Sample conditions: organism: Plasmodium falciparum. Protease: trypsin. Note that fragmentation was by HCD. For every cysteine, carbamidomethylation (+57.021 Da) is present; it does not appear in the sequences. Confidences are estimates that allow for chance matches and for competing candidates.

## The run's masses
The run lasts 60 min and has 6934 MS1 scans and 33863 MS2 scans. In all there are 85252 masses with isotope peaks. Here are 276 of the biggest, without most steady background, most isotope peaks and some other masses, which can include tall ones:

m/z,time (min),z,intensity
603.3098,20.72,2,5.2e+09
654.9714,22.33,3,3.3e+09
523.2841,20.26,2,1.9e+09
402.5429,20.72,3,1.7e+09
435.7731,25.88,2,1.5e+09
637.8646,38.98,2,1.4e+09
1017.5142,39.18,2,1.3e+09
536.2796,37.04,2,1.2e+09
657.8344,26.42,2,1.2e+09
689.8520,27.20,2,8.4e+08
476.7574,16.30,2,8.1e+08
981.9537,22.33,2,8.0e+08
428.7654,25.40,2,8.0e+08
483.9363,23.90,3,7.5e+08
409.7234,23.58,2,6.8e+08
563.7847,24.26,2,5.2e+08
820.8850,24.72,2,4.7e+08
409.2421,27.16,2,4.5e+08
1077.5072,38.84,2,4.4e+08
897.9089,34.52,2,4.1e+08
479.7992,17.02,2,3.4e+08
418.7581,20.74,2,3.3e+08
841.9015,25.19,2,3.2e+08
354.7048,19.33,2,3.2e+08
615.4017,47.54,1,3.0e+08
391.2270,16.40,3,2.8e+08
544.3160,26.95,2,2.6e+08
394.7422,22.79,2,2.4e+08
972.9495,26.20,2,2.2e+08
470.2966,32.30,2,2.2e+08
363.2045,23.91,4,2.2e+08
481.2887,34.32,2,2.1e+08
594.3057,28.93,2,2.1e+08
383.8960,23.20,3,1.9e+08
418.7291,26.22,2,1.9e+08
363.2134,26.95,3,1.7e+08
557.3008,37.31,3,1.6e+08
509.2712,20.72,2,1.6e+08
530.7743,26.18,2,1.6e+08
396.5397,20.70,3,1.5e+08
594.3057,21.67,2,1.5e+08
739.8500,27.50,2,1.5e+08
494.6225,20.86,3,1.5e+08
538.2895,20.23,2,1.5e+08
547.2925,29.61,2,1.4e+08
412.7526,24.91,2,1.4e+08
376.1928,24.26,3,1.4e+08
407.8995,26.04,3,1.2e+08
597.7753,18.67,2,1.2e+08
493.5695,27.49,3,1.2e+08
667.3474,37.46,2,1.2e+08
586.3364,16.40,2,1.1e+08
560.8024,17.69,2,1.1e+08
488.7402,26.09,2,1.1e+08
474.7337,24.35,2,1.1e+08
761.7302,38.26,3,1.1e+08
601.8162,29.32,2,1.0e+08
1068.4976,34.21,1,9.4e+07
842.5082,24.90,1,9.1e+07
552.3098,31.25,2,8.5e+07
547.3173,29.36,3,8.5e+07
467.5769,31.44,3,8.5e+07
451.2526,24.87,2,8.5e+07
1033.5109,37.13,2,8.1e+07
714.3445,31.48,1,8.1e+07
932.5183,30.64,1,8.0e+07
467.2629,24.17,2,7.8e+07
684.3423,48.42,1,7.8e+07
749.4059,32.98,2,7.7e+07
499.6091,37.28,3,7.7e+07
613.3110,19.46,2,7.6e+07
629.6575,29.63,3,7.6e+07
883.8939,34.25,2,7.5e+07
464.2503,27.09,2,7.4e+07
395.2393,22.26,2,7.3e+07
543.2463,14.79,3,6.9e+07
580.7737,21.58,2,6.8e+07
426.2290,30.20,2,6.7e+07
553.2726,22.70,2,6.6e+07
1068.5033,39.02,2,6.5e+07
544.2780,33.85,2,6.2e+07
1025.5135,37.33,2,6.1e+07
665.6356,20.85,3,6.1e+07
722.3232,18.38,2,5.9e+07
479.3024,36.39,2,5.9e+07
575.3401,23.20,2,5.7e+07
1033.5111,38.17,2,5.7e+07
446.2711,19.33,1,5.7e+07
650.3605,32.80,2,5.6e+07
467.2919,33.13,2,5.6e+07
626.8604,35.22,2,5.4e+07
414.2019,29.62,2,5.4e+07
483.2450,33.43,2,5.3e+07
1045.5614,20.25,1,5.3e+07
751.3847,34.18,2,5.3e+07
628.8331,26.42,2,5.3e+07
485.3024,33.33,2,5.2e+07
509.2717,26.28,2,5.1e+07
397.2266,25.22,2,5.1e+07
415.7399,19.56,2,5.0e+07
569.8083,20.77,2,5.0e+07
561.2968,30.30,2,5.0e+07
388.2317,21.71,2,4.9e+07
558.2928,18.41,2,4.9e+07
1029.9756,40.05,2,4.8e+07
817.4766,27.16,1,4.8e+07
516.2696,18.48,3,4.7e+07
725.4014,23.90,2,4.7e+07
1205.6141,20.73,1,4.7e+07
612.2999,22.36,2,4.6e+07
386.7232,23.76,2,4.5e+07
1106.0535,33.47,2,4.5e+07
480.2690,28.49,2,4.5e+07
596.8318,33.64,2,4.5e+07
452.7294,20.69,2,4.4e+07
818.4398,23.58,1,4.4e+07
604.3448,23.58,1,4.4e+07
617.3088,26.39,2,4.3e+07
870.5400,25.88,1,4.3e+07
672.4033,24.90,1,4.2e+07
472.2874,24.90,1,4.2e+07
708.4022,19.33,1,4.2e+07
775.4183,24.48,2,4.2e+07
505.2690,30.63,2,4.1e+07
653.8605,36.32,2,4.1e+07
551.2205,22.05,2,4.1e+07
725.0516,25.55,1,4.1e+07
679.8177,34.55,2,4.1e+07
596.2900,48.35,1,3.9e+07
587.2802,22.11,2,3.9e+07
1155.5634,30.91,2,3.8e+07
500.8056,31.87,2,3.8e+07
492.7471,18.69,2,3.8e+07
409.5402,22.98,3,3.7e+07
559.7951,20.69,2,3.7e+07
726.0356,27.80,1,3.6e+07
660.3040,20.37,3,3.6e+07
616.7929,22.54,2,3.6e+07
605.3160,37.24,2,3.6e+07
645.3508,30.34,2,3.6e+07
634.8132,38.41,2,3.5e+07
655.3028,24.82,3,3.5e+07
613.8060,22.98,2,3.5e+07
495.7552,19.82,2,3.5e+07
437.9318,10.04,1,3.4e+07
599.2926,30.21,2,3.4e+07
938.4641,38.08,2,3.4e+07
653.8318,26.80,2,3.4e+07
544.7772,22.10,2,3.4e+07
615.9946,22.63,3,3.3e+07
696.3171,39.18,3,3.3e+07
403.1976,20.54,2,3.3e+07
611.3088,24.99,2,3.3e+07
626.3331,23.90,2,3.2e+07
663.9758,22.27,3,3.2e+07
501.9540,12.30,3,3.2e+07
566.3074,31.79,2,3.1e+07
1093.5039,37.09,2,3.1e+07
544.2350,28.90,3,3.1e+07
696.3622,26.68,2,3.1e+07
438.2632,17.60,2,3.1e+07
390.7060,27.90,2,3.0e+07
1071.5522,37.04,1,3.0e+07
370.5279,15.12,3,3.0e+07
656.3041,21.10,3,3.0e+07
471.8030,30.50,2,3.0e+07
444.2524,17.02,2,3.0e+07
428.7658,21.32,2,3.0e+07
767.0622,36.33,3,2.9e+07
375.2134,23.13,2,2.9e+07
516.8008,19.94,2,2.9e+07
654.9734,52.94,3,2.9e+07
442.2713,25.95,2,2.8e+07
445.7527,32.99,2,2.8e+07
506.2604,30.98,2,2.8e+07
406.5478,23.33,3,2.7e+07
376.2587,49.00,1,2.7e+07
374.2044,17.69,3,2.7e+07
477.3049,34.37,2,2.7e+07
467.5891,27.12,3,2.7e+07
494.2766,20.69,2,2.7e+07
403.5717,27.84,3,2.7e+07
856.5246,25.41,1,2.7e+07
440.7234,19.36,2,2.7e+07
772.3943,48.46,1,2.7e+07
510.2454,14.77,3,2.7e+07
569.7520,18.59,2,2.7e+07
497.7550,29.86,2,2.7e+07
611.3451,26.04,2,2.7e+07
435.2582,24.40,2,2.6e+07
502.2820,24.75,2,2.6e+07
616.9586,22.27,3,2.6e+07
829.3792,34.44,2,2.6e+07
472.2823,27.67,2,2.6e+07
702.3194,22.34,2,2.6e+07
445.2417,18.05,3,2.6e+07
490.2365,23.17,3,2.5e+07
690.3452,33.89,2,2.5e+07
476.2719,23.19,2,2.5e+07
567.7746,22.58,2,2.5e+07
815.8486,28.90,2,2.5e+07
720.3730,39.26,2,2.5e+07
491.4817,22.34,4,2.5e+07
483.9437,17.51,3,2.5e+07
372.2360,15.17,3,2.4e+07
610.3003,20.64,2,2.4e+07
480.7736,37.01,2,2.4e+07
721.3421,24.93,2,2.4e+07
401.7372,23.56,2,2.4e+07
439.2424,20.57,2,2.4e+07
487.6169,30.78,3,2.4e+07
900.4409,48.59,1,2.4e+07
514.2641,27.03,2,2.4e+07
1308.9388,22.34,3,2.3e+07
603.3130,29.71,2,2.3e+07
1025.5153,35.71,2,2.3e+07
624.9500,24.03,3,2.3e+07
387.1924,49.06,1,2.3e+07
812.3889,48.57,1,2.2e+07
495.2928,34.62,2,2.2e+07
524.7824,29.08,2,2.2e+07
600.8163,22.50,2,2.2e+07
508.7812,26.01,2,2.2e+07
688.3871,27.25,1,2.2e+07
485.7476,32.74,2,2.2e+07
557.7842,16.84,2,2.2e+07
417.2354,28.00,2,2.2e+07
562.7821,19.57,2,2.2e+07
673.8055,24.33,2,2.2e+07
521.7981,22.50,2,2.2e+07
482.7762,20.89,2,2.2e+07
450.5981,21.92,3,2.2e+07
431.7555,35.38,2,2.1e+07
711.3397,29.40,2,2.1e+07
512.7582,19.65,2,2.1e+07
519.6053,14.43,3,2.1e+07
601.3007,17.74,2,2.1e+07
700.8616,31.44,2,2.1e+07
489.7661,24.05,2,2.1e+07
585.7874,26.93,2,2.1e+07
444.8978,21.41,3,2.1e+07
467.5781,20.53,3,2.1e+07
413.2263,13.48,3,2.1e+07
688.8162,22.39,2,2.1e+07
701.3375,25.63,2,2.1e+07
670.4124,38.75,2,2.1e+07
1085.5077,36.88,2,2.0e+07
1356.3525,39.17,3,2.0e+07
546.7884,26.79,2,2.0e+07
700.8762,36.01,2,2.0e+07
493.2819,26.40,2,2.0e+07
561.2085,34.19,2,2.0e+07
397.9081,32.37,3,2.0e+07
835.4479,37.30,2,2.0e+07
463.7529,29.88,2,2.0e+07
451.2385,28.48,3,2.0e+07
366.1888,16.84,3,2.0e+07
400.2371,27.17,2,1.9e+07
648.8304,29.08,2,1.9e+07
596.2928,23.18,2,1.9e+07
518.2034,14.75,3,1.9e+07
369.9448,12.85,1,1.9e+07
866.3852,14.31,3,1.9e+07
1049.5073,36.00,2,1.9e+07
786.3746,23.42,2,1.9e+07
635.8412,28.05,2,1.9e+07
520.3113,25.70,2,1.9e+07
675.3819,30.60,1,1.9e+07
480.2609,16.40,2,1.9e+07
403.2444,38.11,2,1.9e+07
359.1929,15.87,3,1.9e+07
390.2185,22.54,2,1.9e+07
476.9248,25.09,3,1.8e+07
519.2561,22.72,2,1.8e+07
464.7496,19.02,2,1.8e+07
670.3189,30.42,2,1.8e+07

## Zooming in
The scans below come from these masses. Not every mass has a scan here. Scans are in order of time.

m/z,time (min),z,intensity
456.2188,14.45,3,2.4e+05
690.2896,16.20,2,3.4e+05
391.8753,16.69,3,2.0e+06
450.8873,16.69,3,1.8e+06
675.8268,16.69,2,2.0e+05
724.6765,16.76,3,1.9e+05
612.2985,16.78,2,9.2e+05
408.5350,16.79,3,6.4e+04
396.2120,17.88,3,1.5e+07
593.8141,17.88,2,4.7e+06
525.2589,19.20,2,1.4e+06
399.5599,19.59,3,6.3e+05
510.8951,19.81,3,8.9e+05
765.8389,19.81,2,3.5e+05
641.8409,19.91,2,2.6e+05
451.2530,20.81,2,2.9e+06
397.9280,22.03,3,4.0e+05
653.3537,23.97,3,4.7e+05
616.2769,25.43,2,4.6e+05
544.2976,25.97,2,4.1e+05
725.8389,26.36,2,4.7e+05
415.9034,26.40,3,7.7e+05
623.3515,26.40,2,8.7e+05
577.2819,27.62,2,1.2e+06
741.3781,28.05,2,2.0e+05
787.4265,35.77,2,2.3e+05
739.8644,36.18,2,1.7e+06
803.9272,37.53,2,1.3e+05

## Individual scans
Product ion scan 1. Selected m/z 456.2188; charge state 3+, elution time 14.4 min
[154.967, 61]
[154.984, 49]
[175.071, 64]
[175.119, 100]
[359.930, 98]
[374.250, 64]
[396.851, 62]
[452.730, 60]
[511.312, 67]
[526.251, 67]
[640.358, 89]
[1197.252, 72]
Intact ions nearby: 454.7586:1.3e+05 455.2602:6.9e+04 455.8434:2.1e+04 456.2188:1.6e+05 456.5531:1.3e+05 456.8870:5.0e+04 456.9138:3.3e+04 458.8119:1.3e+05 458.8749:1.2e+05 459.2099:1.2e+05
Best match: DSIM[Oxidation]YTEHAKR (almost certain)
Peak labels:
175.119: y1
374.250: y3
511.312: y4
640.358: y5
452.730: y7^2
526.251: y8^2
175.071: a2

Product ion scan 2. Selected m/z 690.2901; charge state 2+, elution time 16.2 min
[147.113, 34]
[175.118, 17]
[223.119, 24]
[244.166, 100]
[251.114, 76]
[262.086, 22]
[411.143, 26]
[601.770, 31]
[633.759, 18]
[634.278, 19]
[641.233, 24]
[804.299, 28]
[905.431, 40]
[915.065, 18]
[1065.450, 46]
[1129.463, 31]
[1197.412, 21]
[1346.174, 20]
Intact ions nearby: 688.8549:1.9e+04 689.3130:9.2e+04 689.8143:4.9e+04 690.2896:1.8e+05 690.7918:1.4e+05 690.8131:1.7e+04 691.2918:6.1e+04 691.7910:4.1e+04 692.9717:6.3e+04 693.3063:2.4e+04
Best match: [Acetyl]-AHCTEYM[Oxidation]NAPK (almost certain)
Peak labels:
147.113: y1
244.166: y2
1129.463: y9
633.759: y10^2
251.114: b2
411.143: b3
641.233: b5
804.299: b6
905.431: y8-CH4SO
601.770: y10-CH4SO^2
223.119: a2
262.086: int CT

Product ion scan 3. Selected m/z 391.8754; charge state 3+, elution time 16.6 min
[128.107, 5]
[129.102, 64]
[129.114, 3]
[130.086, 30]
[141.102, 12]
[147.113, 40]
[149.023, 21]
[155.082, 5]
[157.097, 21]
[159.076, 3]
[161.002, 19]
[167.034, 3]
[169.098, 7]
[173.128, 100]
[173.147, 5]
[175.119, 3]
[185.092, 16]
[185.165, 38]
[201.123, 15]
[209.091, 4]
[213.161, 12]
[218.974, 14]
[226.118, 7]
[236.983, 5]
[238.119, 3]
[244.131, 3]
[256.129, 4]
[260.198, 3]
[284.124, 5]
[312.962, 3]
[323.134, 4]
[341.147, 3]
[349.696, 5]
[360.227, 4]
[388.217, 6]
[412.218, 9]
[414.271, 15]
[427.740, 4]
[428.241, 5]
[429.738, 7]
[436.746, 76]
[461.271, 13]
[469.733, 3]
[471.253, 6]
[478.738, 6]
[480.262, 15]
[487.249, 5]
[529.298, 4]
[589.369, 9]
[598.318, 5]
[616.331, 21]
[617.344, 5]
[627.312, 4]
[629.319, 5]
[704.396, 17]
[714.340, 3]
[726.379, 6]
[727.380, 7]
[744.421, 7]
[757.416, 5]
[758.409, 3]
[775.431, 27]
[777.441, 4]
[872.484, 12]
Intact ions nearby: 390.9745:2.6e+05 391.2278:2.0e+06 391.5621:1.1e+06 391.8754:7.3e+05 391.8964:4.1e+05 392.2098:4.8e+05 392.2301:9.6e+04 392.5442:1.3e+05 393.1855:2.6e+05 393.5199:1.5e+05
Best match: SLDNKSDGPLK (almost certain)
Peak labels:
147.113: y1
260.198: y2
414.271: y4
529.298: y5
616.331: y6
744.421: y7
429.738: y8^2
487.249: y9^2
201.123: b2
129.102: y1-H2O
130.086: y1-NH3
598.318: y6-H2O
478.738: y9-NH3^2
627.312: b6-H2O
173.128: a2
471.253: int LDNK
Likely interfering peptide: VLSPADKTNVK (3+), giving b2 213.161, y4 461.271, y5 589.369, y6 704.396, y7 775.431, y8 872.484

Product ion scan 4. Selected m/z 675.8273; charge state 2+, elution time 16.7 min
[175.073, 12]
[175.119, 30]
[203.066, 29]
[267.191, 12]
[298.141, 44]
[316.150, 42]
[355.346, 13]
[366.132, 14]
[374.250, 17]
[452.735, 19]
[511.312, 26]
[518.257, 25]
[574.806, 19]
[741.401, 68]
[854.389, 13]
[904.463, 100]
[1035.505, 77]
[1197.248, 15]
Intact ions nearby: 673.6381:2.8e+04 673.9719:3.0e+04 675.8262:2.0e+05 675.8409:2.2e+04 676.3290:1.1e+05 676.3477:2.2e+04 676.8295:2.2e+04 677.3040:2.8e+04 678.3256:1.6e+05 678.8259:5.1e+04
Against scan 1, the neutral mass is about 15.99 Da lighter. The peaks in common include that scan's y1, y3, y4 and y7^2. Moved by the same mass, divided by the ion's charge: scan 1's y8^2 to 518.257.
Best match: DSIMYTEHAKR (almost certain)
Peak labels:
175.119: y1
374.250: y3
511.312: y4
741.401: y6
904.463: y7
452.735: y7^2
1035.505: y8
518.257: y8^2
203.066: b2
316.150: b3
298.141: b3-H2O
175.073: a2

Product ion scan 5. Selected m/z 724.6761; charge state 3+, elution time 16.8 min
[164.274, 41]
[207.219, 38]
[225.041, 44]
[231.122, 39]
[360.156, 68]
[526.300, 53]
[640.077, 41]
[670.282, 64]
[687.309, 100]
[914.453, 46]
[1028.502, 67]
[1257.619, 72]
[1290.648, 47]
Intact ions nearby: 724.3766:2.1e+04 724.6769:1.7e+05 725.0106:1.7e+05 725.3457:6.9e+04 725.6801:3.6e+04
Best match: KNNDTNVETQNDSSVHIEK (highly likely)
Peak labels:
526.300: y4
914.453: y8
1028.502: y9
1257.619: y11
687.309: b6
670.282: b6-NH3

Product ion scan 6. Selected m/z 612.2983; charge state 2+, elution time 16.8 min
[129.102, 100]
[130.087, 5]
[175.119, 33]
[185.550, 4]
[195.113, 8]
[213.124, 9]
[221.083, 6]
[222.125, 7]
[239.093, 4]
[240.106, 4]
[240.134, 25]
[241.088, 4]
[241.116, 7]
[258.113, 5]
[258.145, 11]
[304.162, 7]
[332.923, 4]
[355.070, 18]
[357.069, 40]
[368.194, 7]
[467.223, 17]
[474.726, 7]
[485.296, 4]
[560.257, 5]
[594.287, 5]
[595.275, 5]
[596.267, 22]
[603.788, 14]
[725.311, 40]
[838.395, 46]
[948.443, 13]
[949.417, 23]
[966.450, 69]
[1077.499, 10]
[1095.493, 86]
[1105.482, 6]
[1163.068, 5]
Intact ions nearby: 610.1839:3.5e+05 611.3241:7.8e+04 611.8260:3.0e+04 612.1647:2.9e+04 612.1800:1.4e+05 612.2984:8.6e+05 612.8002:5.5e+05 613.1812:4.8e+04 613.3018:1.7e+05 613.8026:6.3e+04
Best match: KEQLEEYER (almost certain)
Peak labels:
175.119: y1
304.162: y2
467.223: y3
596.267: y4
725.311: y5
838.395: y6
966.450: y7
1095.493: y8
258.145: b2
948.443: y7-H2O
474.726: y7-H2O^2
240.134: b2-H2O
241.116: b2-NH3
368.194: b3-H2O
603.788: p-NH3^2

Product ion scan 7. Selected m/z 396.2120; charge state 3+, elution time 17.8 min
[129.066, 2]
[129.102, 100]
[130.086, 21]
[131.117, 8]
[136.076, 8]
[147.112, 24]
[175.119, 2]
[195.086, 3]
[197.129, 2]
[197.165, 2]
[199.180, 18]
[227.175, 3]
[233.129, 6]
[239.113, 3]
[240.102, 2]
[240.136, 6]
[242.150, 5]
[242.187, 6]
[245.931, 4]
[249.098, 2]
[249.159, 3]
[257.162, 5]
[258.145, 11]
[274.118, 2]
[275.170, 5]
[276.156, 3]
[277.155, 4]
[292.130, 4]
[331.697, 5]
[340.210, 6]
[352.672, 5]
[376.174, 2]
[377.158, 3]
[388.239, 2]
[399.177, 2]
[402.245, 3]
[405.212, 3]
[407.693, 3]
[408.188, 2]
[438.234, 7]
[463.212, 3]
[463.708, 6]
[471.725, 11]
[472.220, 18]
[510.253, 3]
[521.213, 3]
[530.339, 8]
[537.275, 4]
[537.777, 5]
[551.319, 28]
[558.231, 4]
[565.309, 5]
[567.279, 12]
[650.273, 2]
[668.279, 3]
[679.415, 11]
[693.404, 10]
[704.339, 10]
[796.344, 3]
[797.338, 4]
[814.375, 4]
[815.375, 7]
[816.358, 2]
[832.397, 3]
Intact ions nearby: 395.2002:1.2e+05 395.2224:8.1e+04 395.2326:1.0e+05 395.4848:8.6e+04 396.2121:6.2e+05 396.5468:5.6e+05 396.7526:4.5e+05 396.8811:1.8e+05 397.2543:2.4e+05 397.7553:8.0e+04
Best match: LLQQHGSFEK (almost certain)
Peak labels:
147.112: y1
276.156: y2
510.253: y4
567.279: y5
704.339: y6
352.672: y6^2
832.397: y7
537.275: y9^2
227.175: b2
129.102: y1-H2O
130.086: y1-NH3
258.145: y2-H2O
405.212: y3-H2O
814.375: y7-H2O
815.375: y7-NH3
407.693: y7-H2O^2
408.188: y7-NH3^2
471.725: y8-H2O^2
472.220: y8-NH3^2
199.180: a2
274.118: int GSF-H2O
292.130: int GSF
537.777: y9^2 isotope

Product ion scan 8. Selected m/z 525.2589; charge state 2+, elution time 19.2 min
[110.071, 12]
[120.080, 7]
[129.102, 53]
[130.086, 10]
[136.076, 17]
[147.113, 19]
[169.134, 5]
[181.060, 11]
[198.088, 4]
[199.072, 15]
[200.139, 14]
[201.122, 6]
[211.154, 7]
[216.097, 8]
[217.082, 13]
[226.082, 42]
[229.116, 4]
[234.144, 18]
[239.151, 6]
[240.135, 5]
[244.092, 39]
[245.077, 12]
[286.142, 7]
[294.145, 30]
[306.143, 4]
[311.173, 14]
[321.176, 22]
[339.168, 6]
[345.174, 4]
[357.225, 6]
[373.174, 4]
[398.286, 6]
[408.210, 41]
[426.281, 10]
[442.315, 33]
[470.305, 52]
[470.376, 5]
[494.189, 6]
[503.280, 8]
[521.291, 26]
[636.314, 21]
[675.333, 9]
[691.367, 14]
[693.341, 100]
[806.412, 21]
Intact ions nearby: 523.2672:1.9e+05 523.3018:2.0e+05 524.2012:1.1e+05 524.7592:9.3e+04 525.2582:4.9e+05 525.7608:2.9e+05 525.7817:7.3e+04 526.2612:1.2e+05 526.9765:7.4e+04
Best match: ENIGDISSSK (almost certain)
Peak labels:
147.113: y1
234.144: y2
321.176: y3
408.210: y4
521.291: y5
636.314: y6
693.341: y7
806.412: y8
244.092: b2
129.102: y1-H2O
130.086: y1-NH3
503.280: y5-H2O
675.333: y7-H2O
226.082: b2-H2O
339.168: b3-H2O
216.097: a2
201.122: int IS
229.116: int DI
286.142: int IGD
373.174: int GDIS

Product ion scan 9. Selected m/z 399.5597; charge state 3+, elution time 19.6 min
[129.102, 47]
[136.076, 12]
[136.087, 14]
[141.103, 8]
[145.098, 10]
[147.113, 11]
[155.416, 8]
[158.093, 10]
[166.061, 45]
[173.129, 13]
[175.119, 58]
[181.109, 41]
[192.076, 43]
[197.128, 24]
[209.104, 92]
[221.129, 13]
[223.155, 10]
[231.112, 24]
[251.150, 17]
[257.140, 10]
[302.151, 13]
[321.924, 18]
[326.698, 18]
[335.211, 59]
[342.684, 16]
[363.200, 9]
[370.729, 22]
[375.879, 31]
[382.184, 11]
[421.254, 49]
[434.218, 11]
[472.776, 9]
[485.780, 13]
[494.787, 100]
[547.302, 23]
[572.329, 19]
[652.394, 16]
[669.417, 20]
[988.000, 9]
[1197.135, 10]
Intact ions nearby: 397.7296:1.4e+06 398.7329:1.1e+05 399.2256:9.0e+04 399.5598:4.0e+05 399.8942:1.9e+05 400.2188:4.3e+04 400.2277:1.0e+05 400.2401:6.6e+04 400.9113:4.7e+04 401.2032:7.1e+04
Best match: AHFTAPAGLRR (almost certain)
Peak labels:
175.119: y1
669.417: y6
335.211: y6^2
370.729: y7^2
421.254: y8^2
494.787: y9^2
375.879: y10^3
209.104: b2
158.093: y1-NH3
652.394: y6-NH3
326.698: y6-NH3^2
485.780: y9-H2O^2
181.109: a2

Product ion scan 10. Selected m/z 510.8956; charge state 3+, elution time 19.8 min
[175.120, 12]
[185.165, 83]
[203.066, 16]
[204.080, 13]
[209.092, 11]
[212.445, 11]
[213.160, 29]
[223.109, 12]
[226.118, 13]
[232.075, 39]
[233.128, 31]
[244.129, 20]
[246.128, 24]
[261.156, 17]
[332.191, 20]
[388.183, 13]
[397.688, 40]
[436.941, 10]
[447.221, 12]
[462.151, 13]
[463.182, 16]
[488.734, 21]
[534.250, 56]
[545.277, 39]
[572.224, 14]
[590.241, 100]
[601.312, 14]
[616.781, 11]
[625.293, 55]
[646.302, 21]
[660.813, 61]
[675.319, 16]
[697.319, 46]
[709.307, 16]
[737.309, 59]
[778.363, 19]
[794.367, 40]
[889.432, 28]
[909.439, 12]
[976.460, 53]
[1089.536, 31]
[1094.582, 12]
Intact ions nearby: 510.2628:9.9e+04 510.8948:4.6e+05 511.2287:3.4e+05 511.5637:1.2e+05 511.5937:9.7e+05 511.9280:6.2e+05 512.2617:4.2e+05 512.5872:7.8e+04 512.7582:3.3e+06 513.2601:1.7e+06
Best match: KSGDSDFPYSDANK (almost certain)
Peak labels:
261.156: y2
332.191: y3
447.221: y4
534.250: y5
697.319: y6
794.367: y7
397.688: y7^2
388.183: b4
590.241: b6
737.309: b7
244.129: y2-NH3
463.182: int PYSD

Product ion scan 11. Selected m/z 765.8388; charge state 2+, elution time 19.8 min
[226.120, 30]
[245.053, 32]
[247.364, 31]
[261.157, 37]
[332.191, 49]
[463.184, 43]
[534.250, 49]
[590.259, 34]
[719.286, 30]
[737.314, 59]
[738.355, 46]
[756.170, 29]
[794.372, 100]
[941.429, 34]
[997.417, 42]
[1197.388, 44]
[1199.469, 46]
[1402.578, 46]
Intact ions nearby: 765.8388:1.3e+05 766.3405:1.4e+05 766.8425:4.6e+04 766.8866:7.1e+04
The same neutral mass as scan 10, in a different charge state and at about the same time. The peaks in common include that scan's b7, y2, y3, y5 and y7.
Best match: KSGDSDFPYSDANK (highly likely)
Peak labels:
261.157: y2
332.191: y3
534.250: y5
794.372: y7
941.429: y8
1402.578: y13
737.314: b7
997.417: b9
1199.469: b11
719.286: b7-H2O
463.184: int PYSD

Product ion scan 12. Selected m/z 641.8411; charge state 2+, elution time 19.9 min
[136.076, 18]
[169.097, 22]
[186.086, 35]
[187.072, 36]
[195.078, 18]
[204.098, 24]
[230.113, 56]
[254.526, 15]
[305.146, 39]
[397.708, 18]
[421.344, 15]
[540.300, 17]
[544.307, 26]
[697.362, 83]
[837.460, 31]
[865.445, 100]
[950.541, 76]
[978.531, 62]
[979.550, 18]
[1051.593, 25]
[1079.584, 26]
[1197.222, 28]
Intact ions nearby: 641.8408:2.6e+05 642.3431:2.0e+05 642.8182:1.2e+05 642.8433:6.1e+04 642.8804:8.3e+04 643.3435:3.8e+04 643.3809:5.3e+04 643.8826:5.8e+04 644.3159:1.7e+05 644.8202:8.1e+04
Best match: SPRPTSAPAITQG (highly likely)
Peak labels:
204.098: y2
305.146: y3
697.362: b7
397.708: b8^2
865.445: b9
978.531: b10
1079.584: b11
540.300: b11^2
186.086: y2-H2O
187.072: y2-NH3
837.460: a9
950.541: a10
1051.593: a11
169.097: int AP
230.113: int TQ

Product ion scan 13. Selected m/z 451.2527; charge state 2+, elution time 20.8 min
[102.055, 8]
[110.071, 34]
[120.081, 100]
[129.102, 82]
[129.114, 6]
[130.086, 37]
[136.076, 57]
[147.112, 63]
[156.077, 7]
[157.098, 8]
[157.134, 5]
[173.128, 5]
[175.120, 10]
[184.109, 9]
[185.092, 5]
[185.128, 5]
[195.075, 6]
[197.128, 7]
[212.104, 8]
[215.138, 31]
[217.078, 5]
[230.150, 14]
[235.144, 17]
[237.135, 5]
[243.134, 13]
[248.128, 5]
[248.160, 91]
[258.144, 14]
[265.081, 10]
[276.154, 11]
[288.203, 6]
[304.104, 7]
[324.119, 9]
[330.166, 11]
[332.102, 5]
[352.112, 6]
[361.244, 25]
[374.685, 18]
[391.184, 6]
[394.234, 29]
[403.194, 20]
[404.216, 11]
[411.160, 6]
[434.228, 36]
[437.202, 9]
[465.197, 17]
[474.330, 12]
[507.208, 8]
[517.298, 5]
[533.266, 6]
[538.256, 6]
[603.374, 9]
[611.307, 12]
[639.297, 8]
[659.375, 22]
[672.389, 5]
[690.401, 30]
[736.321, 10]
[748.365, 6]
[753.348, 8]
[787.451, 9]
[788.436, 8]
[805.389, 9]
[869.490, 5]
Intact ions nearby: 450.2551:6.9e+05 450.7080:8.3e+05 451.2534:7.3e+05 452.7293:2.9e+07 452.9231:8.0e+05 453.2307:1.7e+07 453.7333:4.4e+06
Best match: NPSELITK (almost certain)
Peak labels:
147.112: y1
248.160: y2
361.244: y3
474.330: y4
603.374: y5
690.401: y6
787.451: y7
394.234: y7^2
212.104: b2
129.102: y1-H2O
130.086: y1-NH3
230.150: y2-H2O
672.389: y6-H2O
195.075: b2-NH3
184.109: a2
330.166: int SEL
102.055: immonium E

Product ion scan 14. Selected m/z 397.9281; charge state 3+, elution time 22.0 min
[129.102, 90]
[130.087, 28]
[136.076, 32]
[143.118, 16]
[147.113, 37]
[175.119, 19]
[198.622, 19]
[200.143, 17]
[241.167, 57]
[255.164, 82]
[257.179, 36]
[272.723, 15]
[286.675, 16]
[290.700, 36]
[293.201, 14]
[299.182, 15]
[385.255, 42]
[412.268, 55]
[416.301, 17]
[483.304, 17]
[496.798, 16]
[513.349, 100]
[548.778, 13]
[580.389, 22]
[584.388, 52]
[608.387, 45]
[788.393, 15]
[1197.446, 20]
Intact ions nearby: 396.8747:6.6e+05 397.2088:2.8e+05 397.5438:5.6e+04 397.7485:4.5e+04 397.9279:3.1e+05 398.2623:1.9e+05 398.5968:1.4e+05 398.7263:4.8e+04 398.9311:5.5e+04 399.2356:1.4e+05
Best match: AARLPVAPLRK (almost certain)
Peak labels:
147.113: y1
416.301: y3
513.349: y4
257.179: y4^2
584.388: y5
299.182: b3
412.268: b4
255.164: b5^2
608.387: b6
129.102: y1-H2O
130.087: y1-NH3
200.143: y3-NH3^2
580.389: a6

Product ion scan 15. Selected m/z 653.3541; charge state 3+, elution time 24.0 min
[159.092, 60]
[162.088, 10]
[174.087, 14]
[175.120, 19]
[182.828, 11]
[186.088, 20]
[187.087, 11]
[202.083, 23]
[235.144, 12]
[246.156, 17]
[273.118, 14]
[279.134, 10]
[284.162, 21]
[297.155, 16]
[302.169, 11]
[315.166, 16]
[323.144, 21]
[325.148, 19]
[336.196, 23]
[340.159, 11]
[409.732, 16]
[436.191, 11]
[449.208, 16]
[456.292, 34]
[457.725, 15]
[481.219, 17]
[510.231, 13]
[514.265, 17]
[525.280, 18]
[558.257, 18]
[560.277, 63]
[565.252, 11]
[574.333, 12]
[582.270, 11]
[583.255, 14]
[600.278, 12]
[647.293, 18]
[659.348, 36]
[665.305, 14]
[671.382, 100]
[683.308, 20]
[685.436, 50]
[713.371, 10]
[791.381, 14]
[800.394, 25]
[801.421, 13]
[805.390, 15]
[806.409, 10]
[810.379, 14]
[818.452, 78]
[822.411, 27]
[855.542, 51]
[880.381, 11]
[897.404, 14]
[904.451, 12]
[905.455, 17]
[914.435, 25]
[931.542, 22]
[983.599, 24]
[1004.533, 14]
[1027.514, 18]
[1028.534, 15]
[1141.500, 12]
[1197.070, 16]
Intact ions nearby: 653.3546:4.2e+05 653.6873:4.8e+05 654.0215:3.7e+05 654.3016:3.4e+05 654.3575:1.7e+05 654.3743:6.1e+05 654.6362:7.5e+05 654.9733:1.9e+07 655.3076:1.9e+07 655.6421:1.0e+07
Best match: NSIKNNENLIFPANNKK (almost certain)
Peak labels:
574.333: y5
671.382: y6
336.196: y6^2
818.452: y7
409.732: y7^2
931.542: y8
202.083: b2
315.166: b3
800.394: b7
914.435: b8
457.725: b8^2
1027.514: b9
514.265: b9^2
801.421: y7-NH3
297.155: b3-H2O
897.404: b8-NH3
449.208: b8-NH3^2
174.087: a2
525.280: int PANNK

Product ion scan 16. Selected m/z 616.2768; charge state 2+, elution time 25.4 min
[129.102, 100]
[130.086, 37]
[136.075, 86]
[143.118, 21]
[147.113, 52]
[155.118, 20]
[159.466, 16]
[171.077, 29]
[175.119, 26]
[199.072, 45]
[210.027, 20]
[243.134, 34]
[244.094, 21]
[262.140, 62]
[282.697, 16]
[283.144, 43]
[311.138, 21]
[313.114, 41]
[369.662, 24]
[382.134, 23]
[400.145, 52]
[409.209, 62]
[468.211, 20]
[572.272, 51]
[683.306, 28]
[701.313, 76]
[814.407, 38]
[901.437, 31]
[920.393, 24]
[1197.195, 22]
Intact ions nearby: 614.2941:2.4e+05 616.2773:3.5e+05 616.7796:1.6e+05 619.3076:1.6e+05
Best match: ESNSIEYFDK (almost certain)
Peak labels:
147.113: y1
262.140: y2
409.209: y3
572.272: y4
701.313: y5
814.407: y6
901.437: y7
129.102: y1-H2O
130.086: y1-NH3
683.306: y5-H2O
199.072: b2-H2O
313.114: b3-H2O
400.145: b4-H2O
243.134: int IE
283.144: int YF-CO
311.138: int YF
136.075: immonium Y

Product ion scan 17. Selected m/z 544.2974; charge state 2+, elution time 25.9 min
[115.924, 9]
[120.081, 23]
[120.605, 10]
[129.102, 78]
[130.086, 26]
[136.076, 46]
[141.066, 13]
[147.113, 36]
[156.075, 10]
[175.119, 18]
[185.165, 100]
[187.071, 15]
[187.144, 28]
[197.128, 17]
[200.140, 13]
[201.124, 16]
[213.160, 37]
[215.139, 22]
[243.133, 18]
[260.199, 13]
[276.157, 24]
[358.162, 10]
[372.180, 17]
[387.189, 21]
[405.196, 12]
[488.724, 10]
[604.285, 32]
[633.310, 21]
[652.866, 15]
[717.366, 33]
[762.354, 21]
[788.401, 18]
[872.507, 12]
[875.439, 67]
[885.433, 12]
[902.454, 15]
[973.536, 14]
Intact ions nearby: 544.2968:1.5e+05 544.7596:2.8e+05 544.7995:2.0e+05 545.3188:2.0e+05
Best match: VILEEVEEK (almost certain)
Peak labels:
147.113: y1
276.157: y2
405.196: y3
633.310: y5
762.354: y6
875.439: y7
213.160: b2
129.102: y1-H2O
130.086: y1-NH3
387.189: y3-H2O
185.165: a2
215.139: int LE-CO
243.133: int LE
358.162: int EEV
372.180: int LEE

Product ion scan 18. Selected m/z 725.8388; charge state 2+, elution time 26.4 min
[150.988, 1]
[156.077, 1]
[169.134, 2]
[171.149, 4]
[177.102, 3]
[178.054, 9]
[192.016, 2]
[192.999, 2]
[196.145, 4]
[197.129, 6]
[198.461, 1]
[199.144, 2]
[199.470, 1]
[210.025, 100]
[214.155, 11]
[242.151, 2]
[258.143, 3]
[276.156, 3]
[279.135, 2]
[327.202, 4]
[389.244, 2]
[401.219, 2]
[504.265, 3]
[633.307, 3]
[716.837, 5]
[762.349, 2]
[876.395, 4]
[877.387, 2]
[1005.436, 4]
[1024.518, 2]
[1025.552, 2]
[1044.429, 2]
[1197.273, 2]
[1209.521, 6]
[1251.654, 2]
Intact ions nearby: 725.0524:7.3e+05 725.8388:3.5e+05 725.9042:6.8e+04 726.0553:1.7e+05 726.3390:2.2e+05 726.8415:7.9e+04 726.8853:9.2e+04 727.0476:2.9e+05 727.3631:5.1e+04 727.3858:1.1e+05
Best match: QIGFENEEDIEK (almost certain)
Peak labels:
276.156: y2
389.244: y3
504.265: y4
633.307: y5
762.349: y6
876.395: y7
1005.436: y8
1209.521: y10
242.151: b2
258.143: y2-H2O
1044.429: b9-H2O
214.155: a2
716.837: p-H2O^2

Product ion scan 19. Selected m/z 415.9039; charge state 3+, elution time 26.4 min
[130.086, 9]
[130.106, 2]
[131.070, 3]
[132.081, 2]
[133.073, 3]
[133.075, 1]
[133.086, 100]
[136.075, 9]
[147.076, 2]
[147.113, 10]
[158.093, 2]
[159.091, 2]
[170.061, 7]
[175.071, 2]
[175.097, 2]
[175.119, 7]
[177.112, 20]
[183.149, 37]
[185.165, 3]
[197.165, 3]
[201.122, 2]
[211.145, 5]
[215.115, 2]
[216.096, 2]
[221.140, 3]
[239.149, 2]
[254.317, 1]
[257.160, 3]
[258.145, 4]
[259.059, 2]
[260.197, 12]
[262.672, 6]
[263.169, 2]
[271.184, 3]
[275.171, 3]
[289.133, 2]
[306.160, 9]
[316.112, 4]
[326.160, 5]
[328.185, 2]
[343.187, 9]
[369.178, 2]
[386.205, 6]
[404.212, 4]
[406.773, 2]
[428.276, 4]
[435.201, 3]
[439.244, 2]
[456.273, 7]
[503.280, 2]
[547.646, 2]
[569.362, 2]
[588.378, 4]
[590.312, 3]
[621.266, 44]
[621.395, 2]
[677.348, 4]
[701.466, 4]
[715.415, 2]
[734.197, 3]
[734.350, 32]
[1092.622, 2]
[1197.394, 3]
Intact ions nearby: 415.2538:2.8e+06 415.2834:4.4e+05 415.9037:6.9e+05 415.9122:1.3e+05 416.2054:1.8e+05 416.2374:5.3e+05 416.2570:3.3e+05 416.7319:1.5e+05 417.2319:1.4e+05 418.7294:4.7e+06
Best match: WRIISSVEQK (almost certain)
Peak labels:
147.113: y1
275.171: y2
404.212: y3
503.280: y4
590.312: y5
677.348: y6
343.187: b2
456.273: b3
569.362: b4
130.086: y1-NH3
257.160: y2-H2O
258.145: y2-NH3
386.205: y3-H2O
326.160: b2-NH3
439.244: b3-NH3
428.276: a3
159.091: immonium W

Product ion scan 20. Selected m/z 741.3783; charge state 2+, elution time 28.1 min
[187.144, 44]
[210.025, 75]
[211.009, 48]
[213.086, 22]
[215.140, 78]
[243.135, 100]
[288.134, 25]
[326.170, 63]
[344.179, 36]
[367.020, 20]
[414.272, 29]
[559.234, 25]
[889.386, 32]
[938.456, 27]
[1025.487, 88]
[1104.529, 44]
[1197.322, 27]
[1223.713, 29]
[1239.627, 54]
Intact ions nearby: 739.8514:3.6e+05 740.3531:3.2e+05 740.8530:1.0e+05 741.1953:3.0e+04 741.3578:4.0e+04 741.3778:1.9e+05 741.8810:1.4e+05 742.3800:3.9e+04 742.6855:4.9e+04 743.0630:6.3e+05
Best match: IETLSNEANSYIK (highly likely)
Peak labels:
938.456: y8
1025.487: y9
1239.627: y11
243.135: b2
344.179: b3
326.170: b3-H2O
215.140: a2

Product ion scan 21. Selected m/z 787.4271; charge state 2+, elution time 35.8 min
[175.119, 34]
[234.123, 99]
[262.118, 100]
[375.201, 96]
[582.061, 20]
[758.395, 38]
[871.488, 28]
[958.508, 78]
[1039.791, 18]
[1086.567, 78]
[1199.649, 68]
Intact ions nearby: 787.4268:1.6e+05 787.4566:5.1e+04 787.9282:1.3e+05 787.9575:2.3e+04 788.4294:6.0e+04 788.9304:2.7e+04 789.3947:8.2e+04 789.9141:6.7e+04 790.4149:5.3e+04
Best match: NFILQSLNNQNIR (almost certain)
Peak labels:
175.119: y1
758.395: y6
958.508: y8
1086.567: y9
1199.649: y10
262.118: b2
375.201: b3
234.123: a2

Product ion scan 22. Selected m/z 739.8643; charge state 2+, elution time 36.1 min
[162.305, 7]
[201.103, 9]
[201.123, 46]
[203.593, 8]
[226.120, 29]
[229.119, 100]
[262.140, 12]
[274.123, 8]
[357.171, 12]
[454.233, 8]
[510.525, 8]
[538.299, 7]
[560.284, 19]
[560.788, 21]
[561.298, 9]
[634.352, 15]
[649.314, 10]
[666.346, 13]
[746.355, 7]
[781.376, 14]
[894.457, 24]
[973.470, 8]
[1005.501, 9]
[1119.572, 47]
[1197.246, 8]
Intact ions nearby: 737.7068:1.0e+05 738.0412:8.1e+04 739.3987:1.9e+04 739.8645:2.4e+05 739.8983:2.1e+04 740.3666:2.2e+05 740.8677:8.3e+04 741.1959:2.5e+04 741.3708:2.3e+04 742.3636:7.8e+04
Best match: VEMPQLDQYLDK (almost certain)
Peak labels:
262.140: y2
666.346: y5
781.376: y6
894.457: y7
1119.572: y9
560.284: y9^2
229.119: b2
649.314: y5-NH3
201.123: a2
226.120: int PQ
454.233: int PQLD
560.788: y9^2 isotope

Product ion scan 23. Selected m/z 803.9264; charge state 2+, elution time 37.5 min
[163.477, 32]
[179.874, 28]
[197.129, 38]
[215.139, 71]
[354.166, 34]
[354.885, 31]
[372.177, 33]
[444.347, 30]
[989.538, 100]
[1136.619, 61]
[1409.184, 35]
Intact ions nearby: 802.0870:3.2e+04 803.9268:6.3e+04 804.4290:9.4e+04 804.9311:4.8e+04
Best match: EIEVFPQNNYLIK (highly likely)
Peak labels:
989.538: y8
1136.619: y9
372.177: b3
354.166: b3-H2O
215.139: a2

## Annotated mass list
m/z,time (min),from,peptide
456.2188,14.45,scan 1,DSIM[Oxidation]YTEHAKR
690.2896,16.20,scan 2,[Acetyl]-AHCTEYM[Oxidation]NAPK
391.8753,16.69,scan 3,SLDNKSDGPLK
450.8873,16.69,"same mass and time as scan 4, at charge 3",DSIMYTEHAKR
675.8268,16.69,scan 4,DSIMYTEHAKR
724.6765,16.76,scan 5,KNNDTNVETQNDSSVHIEK
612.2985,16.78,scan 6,KEQLEEYER
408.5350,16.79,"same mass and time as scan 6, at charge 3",KEQLEEYER
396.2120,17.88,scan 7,LLQQHGSFEK
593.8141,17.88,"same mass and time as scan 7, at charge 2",LLQQHGSFEK
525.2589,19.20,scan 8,ENIGDISSSK
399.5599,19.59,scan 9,AHFTAPAGLRR
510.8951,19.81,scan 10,KSGDSDFPYSDANK
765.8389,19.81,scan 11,KSGDSDFPYSDANK
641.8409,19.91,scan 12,SPRPTSAPAITQG
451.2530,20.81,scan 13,NPSELITK
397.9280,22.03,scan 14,AARLPVAPLRK
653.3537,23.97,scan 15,NSIKNNENLIFPANNKK
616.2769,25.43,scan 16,ESNSIEYFDK
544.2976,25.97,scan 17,VILEEVEEK
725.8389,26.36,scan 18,QIGFENEEDIEK
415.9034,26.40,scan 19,WRIISSVEQK
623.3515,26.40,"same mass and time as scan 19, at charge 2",WRIISSVEQK
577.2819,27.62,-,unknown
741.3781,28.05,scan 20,IETLSNEANSYIK
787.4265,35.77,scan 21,NFILQSLNNQNIR
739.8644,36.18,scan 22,VEMPQLDQYLDK
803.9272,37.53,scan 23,EIEVFPQNNYLIK